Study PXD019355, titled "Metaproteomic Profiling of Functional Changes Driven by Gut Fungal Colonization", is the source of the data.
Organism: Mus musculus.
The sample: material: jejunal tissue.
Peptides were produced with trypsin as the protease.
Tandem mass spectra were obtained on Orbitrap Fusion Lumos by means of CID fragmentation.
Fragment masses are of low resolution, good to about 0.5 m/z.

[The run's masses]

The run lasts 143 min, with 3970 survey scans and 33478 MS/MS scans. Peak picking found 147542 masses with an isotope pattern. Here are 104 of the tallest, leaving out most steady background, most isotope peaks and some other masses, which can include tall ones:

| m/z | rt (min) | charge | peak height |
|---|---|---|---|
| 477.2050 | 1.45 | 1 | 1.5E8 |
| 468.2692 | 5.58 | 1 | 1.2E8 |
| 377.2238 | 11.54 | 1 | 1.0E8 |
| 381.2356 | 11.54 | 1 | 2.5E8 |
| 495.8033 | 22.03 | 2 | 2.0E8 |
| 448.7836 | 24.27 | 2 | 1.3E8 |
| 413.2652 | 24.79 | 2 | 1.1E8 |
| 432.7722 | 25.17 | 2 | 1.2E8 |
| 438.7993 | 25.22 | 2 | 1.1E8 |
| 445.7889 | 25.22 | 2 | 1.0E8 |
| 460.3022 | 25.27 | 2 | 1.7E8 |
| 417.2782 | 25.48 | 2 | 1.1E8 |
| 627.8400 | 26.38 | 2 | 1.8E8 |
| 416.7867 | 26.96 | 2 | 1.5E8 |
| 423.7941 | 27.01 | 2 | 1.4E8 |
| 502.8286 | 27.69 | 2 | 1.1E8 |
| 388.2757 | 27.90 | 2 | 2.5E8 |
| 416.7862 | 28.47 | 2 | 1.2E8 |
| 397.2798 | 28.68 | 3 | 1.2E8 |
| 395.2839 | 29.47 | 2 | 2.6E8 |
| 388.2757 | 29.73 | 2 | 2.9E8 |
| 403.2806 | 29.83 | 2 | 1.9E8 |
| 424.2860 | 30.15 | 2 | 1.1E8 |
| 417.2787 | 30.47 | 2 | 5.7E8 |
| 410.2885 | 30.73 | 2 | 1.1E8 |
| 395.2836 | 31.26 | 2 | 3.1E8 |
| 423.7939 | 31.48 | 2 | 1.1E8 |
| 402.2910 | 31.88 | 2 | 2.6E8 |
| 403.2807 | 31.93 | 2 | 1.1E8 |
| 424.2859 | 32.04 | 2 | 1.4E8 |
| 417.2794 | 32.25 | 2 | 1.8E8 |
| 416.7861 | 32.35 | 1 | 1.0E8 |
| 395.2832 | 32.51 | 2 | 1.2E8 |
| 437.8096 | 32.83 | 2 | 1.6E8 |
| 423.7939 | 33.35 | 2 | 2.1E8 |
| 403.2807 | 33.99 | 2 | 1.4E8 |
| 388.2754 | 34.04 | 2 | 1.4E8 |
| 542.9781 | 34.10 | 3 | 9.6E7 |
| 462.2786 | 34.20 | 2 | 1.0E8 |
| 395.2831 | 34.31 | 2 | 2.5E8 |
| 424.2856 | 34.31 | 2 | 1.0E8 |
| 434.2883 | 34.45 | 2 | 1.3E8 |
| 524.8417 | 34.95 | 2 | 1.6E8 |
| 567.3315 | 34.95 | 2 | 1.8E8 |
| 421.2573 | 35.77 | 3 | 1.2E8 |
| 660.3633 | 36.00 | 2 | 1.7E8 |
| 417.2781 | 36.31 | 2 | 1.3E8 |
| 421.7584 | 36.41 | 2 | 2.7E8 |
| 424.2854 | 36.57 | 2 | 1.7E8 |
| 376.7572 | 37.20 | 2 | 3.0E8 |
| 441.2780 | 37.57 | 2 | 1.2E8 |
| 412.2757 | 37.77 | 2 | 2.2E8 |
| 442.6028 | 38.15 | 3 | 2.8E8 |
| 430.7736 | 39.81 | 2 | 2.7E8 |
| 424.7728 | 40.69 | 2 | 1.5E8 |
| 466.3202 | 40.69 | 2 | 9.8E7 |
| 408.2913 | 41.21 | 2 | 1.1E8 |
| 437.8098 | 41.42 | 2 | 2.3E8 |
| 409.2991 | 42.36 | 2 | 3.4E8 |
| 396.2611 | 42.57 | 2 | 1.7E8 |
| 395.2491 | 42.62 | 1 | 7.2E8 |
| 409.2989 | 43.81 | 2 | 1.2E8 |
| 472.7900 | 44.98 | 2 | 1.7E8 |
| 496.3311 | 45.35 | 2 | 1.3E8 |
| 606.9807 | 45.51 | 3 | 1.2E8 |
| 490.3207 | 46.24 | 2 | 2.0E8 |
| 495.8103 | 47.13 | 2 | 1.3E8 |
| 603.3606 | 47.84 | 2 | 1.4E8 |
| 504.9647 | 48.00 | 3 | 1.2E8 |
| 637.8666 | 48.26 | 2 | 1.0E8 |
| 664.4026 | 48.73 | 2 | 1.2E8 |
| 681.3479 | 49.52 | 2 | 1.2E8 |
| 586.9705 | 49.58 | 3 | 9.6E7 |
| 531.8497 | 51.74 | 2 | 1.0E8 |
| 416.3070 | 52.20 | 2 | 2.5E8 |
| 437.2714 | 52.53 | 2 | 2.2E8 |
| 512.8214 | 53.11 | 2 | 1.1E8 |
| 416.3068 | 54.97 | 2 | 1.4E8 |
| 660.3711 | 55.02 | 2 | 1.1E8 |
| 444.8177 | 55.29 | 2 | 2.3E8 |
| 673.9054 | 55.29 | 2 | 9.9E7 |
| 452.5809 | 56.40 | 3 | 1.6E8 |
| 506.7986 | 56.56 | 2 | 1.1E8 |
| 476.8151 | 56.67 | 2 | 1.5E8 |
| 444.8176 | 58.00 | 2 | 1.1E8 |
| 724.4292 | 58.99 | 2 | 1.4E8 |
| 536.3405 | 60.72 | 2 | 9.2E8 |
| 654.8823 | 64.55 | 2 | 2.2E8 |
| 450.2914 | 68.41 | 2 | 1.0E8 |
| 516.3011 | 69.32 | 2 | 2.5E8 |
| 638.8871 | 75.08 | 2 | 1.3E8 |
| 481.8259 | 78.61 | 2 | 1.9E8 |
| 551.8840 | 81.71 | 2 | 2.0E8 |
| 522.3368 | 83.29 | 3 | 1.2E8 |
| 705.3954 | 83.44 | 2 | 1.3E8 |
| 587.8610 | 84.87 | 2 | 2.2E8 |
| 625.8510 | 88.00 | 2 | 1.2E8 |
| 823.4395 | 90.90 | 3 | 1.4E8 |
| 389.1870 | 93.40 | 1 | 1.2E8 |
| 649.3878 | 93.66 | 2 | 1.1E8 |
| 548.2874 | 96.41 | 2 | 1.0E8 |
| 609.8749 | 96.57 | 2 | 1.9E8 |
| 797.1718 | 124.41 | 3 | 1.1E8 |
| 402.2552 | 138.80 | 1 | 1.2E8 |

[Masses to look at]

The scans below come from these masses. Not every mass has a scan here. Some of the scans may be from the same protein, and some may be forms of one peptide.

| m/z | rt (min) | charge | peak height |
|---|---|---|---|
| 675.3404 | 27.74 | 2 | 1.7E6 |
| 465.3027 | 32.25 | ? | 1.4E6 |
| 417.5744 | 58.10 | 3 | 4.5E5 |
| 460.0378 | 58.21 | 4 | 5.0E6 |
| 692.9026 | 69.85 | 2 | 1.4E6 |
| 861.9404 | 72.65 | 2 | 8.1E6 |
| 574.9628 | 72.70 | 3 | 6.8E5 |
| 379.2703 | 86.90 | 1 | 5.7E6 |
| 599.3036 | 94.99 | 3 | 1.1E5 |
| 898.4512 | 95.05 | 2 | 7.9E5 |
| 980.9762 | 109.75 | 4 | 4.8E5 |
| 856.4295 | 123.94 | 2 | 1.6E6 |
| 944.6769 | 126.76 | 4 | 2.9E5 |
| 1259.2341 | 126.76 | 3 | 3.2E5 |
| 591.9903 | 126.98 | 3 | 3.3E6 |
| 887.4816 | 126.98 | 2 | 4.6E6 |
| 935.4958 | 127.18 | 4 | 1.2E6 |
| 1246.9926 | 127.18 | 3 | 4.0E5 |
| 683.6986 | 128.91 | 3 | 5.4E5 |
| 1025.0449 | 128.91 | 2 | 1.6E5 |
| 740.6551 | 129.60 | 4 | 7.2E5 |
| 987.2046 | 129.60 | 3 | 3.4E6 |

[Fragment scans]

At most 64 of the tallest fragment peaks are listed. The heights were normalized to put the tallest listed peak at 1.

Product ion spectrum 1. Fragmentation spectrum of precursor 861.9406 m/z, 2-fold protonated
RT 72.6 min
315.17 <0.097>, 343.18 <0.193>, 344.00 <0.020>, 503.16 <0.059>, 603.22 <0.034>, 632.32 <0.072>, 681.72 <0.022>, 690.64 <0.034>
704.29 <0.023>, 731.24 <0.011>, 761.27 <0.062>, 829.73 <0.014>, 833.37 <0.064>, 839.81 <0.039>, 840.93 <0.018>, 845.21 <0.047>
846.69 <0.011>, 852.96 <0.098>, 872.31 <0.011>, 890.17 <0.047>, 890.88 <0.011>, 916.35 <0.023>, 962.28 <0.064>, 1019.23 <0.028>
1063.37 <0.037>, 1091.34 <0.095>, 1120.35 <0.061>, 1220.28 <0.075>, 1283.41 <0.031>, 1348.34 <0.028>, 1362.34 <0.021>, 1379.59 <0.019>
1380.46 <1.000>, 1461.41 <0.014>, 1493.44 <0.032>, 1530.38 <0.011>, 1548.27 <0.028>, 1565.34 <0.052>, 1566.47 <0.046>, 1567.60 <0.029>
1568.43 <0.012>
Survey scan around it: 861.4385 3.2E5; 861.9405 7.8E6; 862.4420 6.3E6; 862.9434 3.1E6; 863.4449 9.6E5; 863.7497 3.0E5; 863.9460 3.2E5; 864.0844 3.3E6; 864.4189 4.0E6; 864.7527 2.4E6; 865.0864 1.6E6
Explained peaks:
503.16 → y4
632.32 → y5 +E
761.27 → y6 +E
890.17 → y7 +E
1019.23 → y8 +E
1120.35 → y9 +T
1283.41 → y10 +Y
1380.46 → y11 +P
690.64 → y11^2
343.18 → b1 +(+229.16)-L
603.22 → b3 +PY
704.29 → b4 +T
833.37 → b5 +E
962.28 → b6 +E
1091.34 → b7 +E
1220.28 → b8 +E
1348.34 → b9 +Q
872.31 → y7-H2O
1362.34 → y11-H2O
681.72 → y11-H2O^2
315.17 → a1
1063.37 → a7
852.96 → precursor-H2O^2
Possible sequences:
* (+229.16)-LPYTEEEEQLSR (0.99)
Source protein: Pyrethroid hydrolase Ces2e (Ces2e, Q8BK48)

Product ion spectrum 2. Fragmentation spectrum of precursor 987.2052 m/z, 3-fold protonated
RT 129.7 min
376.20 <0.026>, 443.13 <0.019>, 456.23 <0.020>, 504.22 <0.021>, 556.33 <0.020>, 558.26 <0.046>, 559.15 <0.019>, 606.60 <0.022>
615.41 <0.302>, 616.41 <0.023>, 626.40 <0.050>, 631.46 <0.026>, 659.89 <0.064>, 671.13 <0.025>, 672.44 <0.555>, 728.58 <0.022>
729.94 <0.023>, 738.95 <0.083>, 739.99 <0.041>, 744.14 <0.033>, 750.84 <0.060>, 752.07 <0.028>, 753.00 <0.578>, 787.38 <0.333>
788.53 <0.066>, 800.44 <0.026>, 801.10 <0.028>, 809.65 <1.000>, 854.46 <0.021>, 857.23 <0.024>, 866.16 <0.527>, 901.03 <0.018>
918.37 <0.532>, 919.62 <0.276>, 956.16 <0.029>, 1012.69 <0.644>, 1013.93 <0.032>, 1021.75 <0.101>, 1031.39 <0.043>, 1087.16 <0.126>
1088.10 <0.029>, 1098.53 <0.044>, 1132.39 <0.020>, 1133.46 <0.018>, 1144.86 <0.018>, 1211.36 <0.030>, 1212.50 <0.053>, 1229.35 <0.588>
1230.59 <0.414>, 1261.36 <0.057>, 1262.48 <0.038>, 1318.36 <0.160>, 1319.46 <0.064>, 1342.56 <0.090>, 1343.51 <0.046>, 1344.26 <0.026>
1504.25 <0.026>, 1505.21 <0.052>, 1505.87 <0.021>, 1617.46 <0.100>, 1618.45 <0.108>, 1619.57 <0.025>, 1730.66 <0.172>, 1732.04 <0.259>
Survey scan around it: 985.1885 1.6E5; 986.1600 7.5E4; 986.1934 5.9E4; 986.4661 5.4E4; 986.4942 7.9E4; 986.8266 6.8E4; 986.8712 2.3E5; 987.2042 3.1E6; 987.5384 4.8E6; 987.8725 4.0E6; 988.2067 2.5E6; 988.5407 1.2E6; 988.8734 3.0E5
Explained peaks:
376.20 → y1 +K(+229.16)
504.22 → y2 +Q
672.44 → y4 +PA
787.38 → y5 +D
918.37 → y6 +M
1031.39 → y7 +I
1132.39 → y8 +T
1229.35 → y9 +P
615.41 → y9^2
1342.56 → y10 +L
456.23 → b2 +(+229.16)-II
854.46 → b6
1098.53 → b8 +DE
1261.36 → b9 +Y
1318.36 → b10 +G
753.00 → b11^2 +W
1617.46 → b12 +I
809.65 → b12^2
1730.66 → b13 +L
866.16 → b13^2
1021.75 → b16^2 +PTI
1087.16 → b17^2 +M
1211.36 → y9-H2O
1012.69 → b16-H2O^2
788.53 → y5 isotope
1133.46 → y8 isotope
1262.48 → b9 isotope
1319.46 → b10 isotope
1343.51 → y10 isotope
1618.45 → b12 isotope
Possible sequences:
* (+229.16)-IIGINNDEYGWILPTIMDPAQK(+229.16) (0.99)
Source protein: Pyrethroid hydrolase Ces2e (Ces2e, Q8BK48)

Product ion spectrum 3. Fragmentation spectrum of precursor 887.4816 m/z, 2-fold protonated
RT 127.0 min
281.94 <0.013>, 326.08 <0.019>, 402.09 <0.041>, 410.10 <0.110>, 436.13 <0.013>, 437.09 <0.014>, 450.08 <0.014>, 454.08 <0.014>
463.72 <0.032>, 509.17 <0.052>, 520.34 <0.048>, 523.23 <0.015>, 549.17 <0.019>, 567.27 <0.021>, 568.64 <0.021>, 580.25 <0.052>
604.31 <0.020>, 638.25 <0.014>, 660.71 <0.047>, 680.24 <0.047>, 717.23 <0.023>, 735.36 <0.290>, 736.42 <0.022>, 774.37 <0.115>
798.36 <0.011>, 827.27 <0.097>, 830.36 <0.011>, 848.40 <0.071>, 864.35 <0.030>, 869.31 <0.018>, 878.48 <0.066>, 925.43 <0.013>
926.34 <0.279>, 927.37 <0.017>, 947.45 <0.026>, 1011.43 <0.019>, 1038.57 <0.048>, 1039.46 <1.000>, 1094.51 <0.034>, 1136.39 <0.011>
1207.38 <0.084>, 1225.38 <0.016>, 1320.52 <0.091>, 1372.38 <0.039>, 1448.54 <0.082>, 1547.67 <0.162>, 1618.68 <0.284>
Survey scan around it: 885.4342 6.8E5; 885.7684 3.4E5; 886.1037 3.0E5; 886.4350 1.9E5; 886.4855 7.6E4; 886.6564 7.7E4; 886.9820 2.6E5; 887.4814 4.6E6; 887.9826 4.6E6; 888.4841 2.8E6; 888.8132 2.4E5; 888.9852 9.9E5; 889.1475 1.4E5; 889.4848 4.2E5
Explained peaks:
326.08 → y3 +VAH
454.08 → y4 +Q
567.27 → y5 +L
638.25 → y6 +A
735.36 → y7 +P
848.40 → y8 +I
947.45 → y9 +V
1094.51 → y10 +F
402.09 → b2 +(+229.16)-GD
680.24 → b4 +FM
827.27 → b5 +F
926.34 → b6 +V
1039.46 → b7 +I
1207.38 → b9 +PA
1320.52 → b10 +L
1448.54 → b11 +Q
1547.67 → b12 +V
1618.68 → b13 +A
436.13 → y4-H2O
717.23 → y7-H2O
878.48 → precursor-H2O^2
736.42 → y7 isotope
927.37 → b6 isotope
Possible sequences:
* (+229.16)-GDFMFVIPALQVAH (0.99)
Source protein: Pyrethroid hydrolase Ces2e (Ces2e, Q8BK48) (or a close relative)

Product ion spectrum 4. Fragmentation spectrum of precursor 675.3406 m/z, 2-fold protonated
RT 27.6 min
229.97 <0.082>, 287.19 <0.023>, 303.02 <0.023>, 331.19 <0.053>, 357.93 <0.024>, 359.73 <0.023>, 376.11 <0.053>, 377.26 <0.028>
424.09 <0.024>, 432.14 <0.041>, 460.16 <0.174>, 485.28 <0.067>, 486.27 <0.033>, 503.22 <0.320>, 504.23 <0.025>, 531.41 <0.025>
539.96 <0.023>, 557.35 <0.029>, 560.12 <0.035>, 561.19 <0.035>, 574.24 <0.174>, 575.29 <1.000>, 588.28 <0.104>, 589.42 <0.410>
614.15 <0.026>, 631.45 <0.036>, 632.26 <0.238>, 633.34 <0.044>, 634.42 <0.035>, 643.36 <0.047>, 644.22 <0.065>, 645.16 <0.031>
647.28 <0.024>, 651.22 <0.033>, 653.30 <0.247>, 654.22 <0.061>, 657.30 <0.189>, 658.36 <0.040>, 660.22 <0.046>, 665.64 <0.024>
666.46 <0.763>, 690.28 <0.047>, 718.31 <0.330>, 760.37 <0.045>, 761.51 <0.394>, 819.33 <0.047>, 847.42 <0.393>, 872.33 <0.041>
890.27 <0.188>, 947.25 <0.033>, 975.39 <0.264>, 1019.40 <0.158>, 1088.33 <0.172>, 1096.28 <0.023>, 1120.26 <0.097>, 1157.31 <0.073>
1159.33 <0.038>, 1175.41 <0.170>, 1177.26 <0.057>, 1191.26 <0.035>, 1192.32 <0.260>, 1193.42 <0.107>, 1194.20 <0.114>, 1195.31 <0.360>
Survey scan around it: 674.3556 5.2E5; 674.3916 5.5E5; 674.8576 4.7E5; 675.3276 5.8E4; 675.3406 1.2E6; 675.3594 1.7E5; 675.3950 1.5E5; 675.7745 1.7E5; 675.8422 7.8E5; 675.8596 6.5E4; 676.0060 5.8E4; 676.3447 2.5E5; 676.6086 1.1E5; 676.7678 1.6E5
Relative to scan 1, this peptide measures about 373.20 Da lighter. The peaks in common include scan 1's y4, y5, y6, y7 and y8. Moved by the same mass: that scan's b4 to 331.19 (b1 here), b5 to 460.16 (b2 here), b6 to 589.42 (b3 here), b7 to 718.31 (b4 here), b8 to 847.42 (b5 here).
Explained peaks:
503.22 → y4
632.26 → y5 +E
761.51 → y6 +E
890.27 → y7 +E
1019.40 → y8 +E
331.19 → b1 +(+229.16)-T
460.16 → b2 +E
589.42 → b3 +E
718.31 → b4 +E
847.42 → b5 +E
975.39 → b6 +Q
1088.33 → b7 +L
1175.41 → b8 +S
485.28 → y4-H2O
614.15 → y5-H2O
872.33 → y7-H2O
303.02 → a1
432.14 → a2
561.19 → a3
690.28 → a4
819.33 → a5
666.46 → precursor-H2O^2
504.23 → y4 isotope
633.34 → y5 isotope
Possible sequences:
* (+229.16)-TEEEEQLSR (0.99)
Source protein: Pyrethroid hydrolase Ces2e (Ces2e, Q8BK48)

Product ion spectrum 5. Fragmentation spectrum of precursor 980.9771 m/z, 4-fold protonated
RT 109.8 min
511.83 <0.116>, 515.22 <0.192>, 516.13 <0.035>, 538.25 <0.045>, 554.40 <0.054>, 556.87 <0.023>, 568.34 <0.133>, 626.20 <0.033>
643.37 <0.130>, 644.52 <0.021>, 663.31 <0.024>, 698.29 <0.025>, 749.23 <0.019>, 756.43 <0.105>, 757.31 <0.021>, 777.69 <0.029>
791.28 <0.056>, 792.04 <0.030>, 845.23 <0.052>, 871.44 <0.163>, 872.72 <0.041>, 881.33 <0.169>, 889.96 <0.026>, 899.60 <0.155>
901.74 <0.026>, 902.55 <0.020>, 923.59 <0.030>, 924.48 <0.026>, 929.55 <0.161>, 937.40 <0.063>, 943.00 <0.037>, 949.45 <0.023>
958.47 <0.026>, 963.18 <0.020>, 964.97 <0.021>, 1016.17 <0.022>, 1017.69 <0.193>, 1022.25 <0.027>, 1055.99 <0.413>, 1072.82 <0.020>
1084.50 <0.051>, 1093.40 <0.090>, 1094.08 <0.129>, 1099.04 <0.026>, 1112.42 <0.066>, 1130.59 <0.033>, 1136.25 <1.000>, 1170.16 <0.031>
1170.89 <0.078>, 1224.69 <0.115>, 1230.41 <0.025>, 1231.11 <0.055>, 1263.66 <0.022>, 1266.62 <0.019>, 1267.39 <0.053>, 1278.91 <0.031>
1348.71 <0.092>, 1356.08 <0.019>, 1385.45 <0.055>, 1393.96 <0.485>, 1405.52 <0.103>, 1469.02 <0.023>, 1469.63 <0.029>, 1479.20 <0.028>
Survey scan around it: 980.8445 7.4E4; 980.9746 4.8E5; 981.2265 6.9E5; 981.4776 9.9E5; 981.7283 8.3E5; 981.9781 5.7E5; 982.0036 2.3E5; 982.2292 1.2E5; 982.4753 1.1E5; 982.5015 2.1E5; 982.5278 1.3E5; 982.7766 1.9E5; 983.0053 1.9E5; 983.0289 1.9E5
Explained peaks:
515.22 → y5
643.37 → y6 +Q
756.43 → y7 +I
871.44 → y8 +D
556.87 → y10^2 +QL
949.45 → y16^2
1263.66 → y21^2
1393.96 → y23^2 +PY
929.55 → y23^3
538.25 → b3 +(+229.16)-HGN
511.83 → b8^2
568.34 → b9^2 +L
698.29 → b11^2 +PY
1348.71 → b21^2
899.60 → b21^3
1405.52 → b22^2 +L
1017.69 → b24^3 +QL
1055.99 → b25^3 +D
1136.25 → b27^3 +IQ
516.13 → y5 isotope
644.52 → y6 isotope
757.31 → y7 isotope
Possible sequences:
* (+229.16)-HGNPNSEGLPYWPVMDHDEQYLQLDIQPSVGR (0.99)
Source protein: Pyrethroid hydrolase Ces2e (Ces2e, Q8BK48)

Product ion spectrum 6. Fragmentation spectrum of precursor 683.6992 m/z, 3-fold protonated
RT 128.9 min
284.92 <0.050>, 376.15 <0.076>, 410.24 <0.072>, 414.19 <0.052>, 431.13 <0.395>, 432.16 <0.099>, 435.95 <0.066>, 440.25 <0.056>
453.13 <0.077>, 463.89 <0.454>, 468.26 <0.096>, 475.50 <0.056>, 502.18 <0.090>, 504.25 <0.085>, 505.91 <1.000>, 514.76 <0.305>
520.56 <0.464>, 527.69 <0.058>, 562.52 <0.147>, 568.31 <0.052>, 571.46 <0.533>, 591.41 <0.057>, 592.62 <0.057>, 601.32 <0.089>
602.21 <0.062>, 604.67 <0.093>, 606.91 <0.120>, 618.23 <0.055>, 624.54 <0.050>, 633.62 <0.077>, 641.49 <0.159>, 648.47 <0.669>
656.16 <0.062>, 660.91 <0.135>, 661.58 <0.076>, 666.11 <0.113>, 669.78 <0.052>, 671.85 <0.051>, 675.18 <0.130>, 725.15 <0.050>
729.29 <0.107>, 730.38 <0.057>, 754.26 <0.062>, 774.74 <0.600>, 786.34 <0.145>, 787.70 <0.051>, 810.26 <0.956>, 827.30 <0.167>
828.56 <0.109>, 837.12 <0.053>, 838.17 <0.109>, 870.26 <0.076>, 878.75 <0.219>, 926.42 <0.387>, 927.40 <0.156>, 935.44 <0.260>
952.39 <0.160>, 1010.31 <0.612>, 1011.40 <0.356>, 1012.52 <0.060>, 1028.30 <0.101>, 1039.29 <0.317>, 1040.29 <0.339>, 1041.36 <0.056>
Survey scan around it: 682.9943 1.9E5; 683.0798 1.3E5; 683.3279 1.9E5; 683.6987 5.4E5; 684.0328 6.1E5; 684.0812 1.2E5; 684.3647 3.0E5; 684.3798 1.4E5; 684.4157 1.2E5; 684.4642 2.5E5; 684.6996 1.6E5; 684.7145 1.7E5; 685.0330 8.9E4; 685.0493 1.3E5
Against scan 3, the neutral mass is about 275.13 Da heavier. The peaks in common include that scan's b5 and b6. Shifted by that mass: that scan's y3 to 601.32 (y5 here), y4 to 729.29 (y6 here).
Explained peaks:
431.13 → y3 +HFQ
502.18 → y4 +A
601.32 → y5 +V
729.29 → y6 +Q
505.91 → y9^2 +PAL
562.52 → y10^2 +I
827.30 → b5
926.42 → b6 +V
604.67 → b9^2 +IPA
660.91 → b10^2 +L
774.74 → b12^2 +QV
810.26 → b13^2 +A
878.75 → b14^2 +H
952.39 → b15^2 +F
432.16 → y3 isotope
730.38 → y6 isotope
927.40 → b6 isotope
Possible sequences:
* (+229.16)-GDFMFVIPALQVAHFQ (0.99)
Source protein: Pyrethroid hydrolase Ces2e (Ces2e, Q8BK48) (or a close relative)

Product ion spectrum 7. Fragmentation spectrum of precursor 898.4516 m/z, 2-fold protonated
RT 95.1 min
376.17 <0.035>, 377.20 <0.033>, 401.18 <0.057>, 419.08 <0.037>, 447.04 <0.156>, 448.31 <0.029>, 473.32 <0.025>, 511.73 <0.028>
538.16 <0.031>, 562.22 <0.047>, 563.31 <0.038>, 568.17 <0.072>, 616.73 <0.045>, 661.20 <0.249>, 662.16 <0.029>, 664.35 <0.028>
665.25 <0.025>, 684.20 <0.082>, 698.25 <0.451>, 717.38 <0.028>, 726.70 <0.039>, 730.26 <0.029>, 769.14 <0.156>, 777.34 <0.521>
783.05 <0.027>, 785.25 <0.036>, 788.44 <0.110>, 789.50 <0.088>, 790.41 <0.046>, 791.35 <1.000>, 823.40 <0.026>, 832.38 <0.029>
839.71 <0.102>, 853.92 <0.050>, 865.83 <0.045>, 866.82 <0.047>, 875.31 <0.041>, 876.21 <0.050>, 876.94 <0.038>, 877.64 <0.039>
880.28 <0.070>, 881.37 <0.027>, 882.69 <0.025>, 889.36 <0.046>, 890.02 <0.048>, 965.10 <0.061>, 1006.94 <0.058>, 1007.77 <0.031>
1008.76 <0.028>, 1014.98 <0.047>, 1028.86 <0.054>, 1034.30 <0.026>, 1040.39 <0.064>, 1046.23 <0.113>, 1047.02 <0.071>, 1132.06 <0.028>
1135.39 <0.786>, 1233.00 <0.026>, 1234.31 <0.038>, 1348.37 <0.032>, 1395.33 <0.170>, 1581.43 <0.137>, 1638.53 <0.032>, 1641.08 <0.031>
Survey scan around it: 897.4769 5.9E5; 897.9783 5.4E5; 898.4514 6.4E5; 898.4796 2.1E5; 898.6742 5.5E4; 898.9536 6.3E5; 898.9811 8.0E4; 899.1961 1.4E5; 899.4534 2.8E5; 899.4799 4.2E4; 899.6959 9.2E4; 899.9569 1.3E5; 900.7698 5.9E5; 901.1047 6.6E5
Explained peaks:
661.20 → y5
538.16 → b3 +(+229.16)-HGN
965.10 → b7
1135.39 → b9 +GL
1395.33 → b11 +PY
698.25 → b11^2
1581.43 → b12 +W
791.35 → b12^2
839.71 → b13^2 +P
662.16 → y5 isotope
Possible sequences:
* (+229.16)-HGNPNSEGLPYWPV (0.99)
Source protein: Pyrethroid hydrolase Ces2e (Ces2e, Q8BK48) (or a close relative)

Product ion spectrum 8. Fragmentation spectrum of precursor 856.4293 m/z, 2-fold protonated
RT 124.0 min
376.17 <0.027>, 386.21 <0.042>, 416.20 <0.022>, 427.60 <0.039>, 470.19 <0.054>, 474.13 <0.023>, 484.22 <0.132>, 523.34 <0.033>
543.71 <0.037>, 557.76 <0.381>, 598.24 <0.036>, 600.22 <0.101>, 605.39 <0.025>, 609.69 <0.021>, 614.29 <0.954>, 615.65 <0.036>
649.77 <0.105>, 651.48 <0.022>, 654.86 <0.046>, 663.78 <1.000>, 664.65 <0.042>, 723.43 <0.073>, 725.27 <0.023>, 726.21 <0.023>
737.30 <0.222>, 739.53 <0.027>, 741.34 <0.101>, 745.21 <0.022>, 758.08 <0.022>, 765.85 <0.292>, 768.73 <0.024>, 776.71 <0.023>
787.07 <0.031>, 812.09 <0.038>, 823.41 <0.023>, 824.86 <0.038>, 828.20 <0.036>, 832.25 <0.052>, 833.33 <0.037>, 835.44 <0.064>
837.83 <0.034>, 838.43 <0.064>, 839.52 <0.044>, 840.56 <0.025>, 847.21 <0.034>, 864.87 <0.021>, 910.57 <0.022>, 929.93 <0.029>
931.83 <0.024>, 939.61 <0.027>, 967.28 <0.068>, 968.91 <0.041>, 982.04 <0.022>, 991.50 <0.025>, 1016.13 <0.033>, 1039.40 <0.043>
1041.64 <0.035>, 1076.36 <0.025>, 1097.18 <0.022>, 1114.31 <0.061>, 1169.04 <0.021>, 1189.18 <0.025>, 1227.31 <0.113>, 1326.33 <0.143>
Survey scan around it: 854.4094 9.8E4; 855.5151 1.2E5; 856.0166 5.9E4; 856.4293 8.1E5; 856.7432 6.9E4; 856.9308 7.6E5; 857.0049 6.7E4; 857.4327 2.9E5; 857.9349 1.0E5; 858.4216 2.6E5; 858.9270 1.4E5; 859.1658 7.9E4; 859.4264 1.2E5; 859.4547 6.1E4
Explained peaks:
598.24 → y5
745.21 → y6 +F
416.20 → b2 +(+229.16)-AD
725.27 → b5 +HGD
967.28 → b7 +EI
484.22 → b7^2
1114.31 → b8 +F
557.76 → b8^2
1227.31 → b9 +L
614.29 → b9^2
1326.33 → b10 +V
663.78 → b10^2
737.30 → b11^2 +F
765.85 → b12^2 +G
Possible sequences:
* (+229.16)-ADHGDEIFLVFGY (0.99)
Source protein: Pyrethroid hydrolase Ces2e (Ces2e, Q8BK48)

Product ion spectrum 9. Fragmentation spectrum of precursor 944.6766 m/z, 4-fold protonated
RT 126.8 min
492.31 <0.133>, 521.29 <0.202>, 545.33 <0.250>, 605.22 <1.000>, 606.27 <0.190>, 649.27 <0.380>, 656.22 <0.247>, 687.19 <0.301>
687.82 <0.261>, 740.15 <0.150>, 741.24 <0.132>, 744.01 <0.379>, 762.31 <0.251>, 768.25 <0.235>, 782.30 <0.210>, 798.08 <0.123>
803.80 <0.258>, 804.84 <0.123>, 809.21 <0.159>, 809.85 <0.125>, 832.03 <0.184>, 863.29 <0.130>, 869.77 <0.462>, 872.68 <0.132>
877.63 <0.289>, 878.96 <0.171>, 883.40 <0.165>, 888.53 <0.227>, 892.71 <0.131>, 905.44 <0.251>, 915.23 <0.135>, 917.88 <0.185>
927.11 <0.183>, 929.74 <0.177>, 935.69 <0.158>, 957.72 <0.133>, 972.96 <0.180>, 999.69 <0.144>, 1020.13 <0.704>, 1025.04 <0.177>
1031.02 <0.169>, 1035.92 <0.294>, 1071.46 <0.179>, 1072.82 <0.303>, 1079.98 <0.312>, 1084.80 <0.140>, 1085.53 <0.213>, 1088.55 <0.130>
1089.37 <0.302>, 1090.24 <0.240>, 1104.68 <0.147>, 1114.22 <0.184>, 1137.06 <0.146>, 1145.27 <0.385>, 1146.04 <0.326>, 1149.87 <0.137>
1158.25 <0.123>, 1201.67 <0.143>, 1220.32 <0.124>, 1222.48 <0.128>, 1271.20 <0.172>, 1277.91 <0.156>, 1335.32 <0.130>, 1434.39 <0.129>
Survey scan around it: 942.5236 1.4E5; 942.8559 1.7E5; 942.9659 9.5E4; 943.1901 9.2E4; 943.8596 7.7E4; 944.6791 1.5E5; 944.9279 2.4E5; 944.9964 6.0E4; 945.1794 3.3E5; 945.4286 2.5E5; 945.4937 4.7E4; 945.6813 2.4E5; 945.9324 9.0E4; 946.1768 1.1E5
Explained peaks:
521.29 → y4
649.27 → y5 +Q
762.31 → y6 +L
863.29 → y7 +T
1089.37 → y9 +PE
803.80 → y14^2
869.77 → y15^2 +M
1079.98 → y18^2 +EEY
492.31 → b2 +(+229.16)-MM
605.22 → b3 +L
1088.55 → b7
687.19 → b10^2 +GDL
744.01 → b11^2 +L
1020.13 → b15^2
1085.53 → b16^2 +M
1114.22 → b17^2 +G
1145.27 → y19^2 or b8
606.27 → b3 isotope
1090.24 → y9 isotope
Possible sequences:
* (+229.16)-MMLPPEC(+57.02)GDLLMEEYMGDTEDPETLQAQFR (0.90)
Source protein: Pyrethroid hydrolase Ces2e (Ces2e, Q8BK48)

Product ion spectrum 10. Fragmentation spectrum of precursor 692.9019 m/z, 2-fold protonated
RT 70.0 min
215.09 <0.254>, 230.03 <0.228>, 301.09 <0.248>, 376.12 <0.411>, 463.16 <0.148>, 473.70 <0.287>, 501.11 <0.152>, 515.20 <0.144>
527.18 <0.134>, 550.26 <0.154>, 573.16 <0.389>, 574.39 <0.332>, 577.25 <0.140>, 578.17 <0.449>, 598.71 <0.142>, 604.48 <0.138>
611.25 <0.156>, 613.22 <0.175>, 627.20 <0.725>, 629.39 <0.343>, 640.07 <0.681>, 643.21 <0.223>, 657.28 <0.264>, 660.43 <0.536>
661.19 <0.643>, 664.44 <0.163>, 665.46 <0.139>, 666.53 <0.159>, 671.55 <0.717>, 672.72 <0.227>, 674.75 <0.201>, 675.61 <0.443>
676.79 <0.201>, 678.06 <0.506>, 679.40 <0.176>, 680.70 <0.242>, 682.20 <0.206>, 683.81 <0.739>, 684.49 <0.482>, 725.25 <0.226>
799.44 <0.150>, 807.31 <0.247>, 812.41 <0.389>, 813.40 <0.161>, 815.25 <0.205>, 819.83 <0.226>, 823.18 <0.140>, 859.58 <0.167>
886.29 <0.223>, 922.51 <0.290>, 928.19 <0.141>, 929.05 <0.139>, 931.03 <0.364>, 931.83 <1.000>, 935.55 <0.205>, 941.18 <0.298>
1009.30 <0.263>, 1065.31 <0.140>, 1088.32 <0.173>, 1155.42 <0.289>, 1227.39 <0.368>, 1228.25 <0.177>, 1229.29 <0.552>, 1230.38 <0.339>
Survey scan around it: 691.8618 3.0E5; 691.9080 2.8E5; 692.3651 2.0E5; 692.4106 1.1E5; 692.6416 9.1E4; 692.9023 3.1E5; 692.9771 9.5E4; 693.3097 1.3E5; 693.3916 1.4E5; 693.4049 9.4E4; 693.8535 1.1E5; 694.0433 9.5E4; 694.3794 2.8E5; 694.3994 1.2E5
Explained peaks:
376.12 → y1 +K(+229.16)
660.43 → y4 +GNI
807.31 → y5 +F
935.55 → y6 +Q
578.17 → b3 +(+229.16)-GYQ
725.25 → b4 +F
1009.30 → b7 +GNI
643.21 → y4-NH3
550.26 → a3
683.81 → precursor-H2O^2
Possible sequences:
* (+229.16)-GYQFGNIK(+229.16) (0.98)
Source protein: Pyrethroid hydrolase Ces2e (Ces2e, Q8BK48)

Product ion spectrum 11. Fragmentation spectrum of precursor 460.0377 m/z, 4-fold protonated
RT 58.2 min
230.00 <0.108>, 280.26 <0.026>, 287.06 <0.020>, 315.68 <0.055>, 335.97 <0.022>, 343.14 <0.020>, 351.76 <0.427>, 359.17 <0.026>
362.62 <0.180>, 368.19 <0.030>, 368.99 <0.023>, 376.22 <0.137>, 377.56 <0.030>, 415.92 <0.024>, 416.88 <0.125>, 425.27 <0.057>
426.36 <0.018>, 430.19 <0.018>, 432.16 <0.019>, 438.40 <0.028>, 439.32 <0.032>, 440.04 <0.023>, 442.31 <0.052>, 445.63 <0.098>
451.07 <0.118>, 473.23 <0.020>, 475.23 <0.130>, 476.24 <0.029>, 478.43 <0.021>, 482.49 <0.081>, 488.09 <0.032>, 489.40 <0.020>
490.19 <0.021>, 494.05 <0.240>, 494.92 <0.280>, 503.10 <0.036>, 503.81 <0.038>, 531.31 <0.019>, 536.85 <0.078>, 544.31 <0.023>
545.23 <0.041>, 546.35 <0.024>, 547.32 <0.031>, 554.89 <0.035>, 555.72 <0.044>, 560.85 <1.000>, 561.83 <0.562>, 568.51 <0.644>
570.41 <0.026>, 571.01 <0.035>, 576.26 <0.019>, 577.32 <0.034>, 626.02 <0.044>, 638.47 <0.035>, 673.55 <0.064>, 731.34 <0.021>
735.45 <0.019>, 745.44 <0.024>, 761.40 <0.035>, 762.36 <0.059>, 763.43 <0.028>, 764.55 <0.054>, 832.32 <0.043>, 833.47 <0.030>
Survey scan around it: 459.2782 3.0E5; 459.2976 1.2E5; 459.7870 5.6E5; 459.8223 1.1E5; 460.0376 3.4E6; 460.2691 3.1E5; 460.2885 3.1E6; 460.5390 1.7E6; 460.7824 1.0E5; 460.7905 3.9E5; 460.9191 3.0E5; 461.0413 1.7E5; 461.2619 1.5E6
Explained peaks:
376.22 → y1 +K(+229.16)
475.23 → y2 +V
735.45 → y4 +PY
416.88 → y5^2 +P
494.92 → y6^2 +R
568.51 → y7^2 +F
351.76 → b2^2 +(+229.16)-K(+229.16)D
476.24 → y2 isotope
Possible sequences:
* (+229.16)-K(+229.16)DFRPPYVK(+229.16) (0.99)
Source protein: Pyrethroid hydrolase Ces2e (Ces2e, Q8BK48)

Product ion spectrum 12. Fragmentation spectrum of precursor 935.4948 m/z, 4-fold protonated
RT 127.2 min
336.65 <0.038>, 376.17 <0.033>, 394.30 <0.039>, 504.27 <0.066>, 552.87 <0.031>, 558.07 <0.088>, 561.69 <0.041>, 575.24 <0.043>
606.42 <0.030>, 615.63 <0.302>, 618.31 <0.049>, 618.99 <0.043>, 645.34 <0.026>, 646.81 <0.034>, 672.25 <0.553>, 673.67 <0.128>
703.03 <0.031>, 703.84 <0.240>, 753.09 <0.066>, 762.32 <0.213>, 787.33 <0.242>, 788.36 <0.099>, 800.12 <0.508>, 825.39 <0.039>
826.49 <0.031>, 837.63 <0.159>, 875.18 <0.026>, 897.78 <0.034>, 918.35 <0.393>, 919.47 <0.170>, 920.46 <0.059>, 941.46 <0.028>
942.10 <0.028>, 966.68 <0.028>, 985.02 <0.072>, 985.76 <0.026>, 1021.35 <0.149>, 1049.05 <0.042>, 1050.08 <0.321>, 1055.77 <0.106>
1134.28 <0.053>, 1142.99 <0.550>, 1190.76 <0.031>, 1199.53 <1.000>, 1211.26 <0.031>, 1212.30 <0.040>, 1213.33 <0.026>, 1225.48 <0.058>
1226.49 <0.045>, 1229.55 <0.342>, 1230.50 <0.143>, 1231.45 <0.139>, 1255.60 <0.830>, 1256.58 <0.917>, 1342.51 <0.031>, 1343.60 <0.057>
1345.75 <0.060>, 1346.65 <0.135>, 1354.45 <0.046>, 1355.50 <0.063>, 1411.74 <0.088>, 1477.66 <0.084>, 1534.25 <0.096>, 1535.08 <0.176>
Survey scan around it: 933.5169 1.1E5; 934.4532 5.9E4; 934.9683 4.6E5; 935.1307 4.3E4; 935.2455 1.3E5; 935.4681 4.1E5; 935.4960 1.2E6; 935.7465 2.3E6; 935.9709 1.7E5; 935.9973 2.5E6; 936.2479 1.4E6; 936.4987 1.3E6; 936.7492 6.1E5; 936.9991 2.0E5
Against scan 2, this peptide measures about 779.36 Da heavier. The peaks in common include scan 2's y1, y2, y4, y5, y6, y9, y9^2 and y10. Moved by the same mass, divided by the ion's charge: scan 2's b11^2 to 1142.99 (b18^2 here), b12^2 to 1199.53 (b19^2 here), b13^2 to 1255.60 (b20^2 here), b16^2 to 1411.74 (b23^2 here).
Explained peaks:
376.17 → y1 +K(+229.16)
504.27 → y2 +Q
575.24 → y3 +A
672.25 → y4 +P
336.65 → y4^2
787.33 → y5 +D
394.30 → y5^2
918.35 → y6 +M
1229.55 → y9 +PTI
615.63 → y9^2
1342.51 → y10 +L
825.39 → b5
561.69 → b8^2 +PSI
618.31 → b9^2 +I
646.81 → b10^2 +G
703.84 → b11^2 +I
875.18 → b14^2 +NND
1021.35 → b16^2 +EY
1142.99 → b18^2 +GW
1199.53 → b19^2 +I
1255.60 → b20^2 +L
1411.74 → b23^2 +PTI
1534.25 → b25^2 +MD
1345.75 → b22-H2O^2
788.36 → y5 isotope
919.47 → y6 isotope
1230.50 → y9 isotope
Possible sequences:
* (+229.16)-DFHPVPSIIGINNDEYGWILPTIMDPAQK(+229.16) (0.99)
Source protein: Pyrethroid hydrolase Ces2e (Ces2e, Q8BK48)

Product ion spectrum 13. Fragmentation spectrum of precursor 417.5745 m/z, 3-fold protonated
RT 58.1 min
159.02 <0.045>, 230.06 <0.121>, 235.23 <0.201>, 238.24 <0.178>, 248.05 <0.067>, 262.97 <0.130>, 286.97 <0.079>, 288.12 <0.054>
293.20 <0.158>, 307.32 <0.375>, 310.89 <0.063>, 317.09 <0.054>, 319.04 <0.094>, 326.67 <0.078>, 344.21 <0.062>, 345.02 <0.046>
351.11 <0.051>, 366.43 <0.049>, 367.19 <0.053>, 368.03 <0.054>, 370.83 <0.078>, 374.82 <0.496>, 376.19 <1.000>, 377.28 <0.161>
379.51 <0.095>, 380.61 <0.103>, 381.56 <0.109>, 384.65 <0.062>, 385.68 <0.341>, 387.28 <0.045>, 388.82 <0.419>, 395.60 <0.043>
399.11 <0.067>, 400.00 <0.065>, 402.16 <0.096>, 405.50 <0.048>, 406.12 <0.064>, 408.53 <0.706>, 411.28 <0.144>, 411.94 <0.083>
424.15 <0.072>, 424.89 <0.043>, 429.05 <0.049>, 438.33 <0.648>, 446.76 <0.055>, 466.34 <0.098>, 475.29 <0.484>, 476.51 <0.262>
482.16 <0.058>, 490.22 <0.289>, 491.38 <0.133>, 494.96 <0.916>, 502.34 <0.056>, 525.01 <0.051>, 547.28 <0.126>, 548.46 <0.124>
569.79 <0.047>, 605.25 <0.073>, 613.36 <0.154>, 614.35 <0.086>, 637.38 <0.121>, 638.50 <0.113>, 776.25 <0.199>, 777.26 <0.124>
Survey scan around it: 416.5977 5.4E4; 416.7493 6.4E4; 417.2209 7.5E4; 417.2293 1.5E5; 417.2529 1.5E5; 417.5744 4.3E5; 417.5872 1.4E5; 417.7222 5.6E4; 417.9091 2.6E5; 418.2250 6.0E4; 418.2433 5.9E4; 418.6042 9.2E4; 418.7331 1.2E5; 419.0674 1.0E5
Compared with scan 11, the neutral mass is about 586.42 Da lighter. The peaks in common include that scan's y1, y2 and y6^2.
Explained peaks:
376.19 → y1 +K(+229.16)
475.29 → y2 +V
238.24 → y2^2
494.96 → y6^2
262.97 → b2 +DF
613.36 → b5 +RPP
307.32 → b5^2
776.25 → b6 +Y
388.82 → b6^2
438.33 → b7^2 +V
402.16 → b3-NH3
379.51 → y7^3 or b6-H2O^2
377.28 → y1 isotope
777.26 → b6 isotope
Possible sequences:
* DFRPPYVK(+229.16) (0.95)
Source protein: Pyrethroid hydrolase Ces2e (Ces2e, Q8BK48)

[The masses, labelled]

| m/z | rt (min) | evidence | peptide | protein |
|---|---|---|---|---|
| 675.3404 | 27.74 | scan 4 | (+229.16)-TEEEEQLSR | Ces2e |
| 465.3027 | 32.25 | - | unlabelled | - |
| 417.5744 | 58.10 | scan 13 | DFRPPYVK(+229.16) | Ces2e |
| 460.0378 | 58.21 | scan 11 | (+229.16)-K(+229.16)DFRPPYVK(+229.16) | Ces2e |
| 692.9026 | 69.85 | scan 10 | (+229.16)-GYQFGNIK(+229.16) | Ces2e |
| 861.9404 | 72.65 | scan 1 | (+229.16)-LPYTEEEEQLSR | Ces2e |
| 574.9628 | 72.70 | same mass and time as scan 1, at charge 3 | (+229.16)-LPYTEEEEQLSR | Ces2e |
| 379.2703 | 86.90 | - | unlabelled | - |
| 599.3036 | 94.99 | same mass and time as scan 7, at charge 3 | (+229.16)-HGNPNSEGLPYWPV | Ces2e (or a close relative) |
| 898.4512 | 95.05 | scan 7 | (+229.16)-HGNPNSEGLPYWPV | Ces2e (or a close relative) |
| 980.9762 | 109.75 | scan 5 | (+229.16)-HGNPNSEGLPYWPVMDHDEQYLQLDIQPSVGR | Ces2e |
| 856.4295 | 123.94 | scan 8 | (+229.16)-ADHGDEIFLVFGY | Ces2e |
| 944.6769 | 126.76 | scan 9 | (+229.16)-MMLPPEC(+57.02)GDLLMEEYMGDTEDPETLQAQFR | Ces2e |
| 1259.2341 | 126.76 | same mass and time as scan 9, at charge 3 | (+229.16)-MMLPPEC(+57.02)GDLLMEEYMGDTEDPETLQAQFR | Ces2e |
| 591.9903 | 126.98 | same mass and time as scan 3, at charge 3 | (+229.16)-GDFMFVIPALQVAH | Ces2e (or a close relative) |
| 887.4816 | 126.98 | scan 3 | (+229.16)-GDFMFVIPALQVAH | Ces2e (or a close relative) |
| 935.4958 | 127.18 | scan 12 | (+229.16)-DFHPVPSIIGINNDEYGWILPTIMDPAQK(+229.16) | Ces2e |
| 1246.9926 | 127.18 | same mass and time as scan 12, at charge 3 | (+229.16)-DFHPVPSIIGINNDEYGWILPTIMDPAQK(+229.16) | Ces2e |
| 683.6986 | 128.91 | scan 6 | (+229.16)-GDFMFVIPALQVAHFQ | Ces2e (or a close relative) |
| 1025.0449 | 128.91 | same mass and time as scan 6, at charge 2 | (+229.16)-GDFMFVIPALQVAHFQ | Ces2e (or a close relative) |
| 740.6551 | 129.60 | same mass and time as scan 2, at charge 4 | (+229.16)-IIGINNDEYGWILPTIMDPAQK(+229.16) | Ces2e |
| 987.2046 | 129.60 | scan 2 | (+229.16)-IIGINNDEYGWILPTIMDPAQK(+229.16) | Ces2e |

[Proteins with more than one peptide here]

- Scans 1, 2, 3, 4, 5, 6, 7, 8, 9, 10, 11, 12 and 13: 13 peptides of Pyrethroid hydrolase Ces2e (Ces2e, Q8BK48). These scans cover residues 331-359, 379-408, 412-427, 446-485 and 497-528 of its 559 residues. 3 of the peptides could also come from a close relative.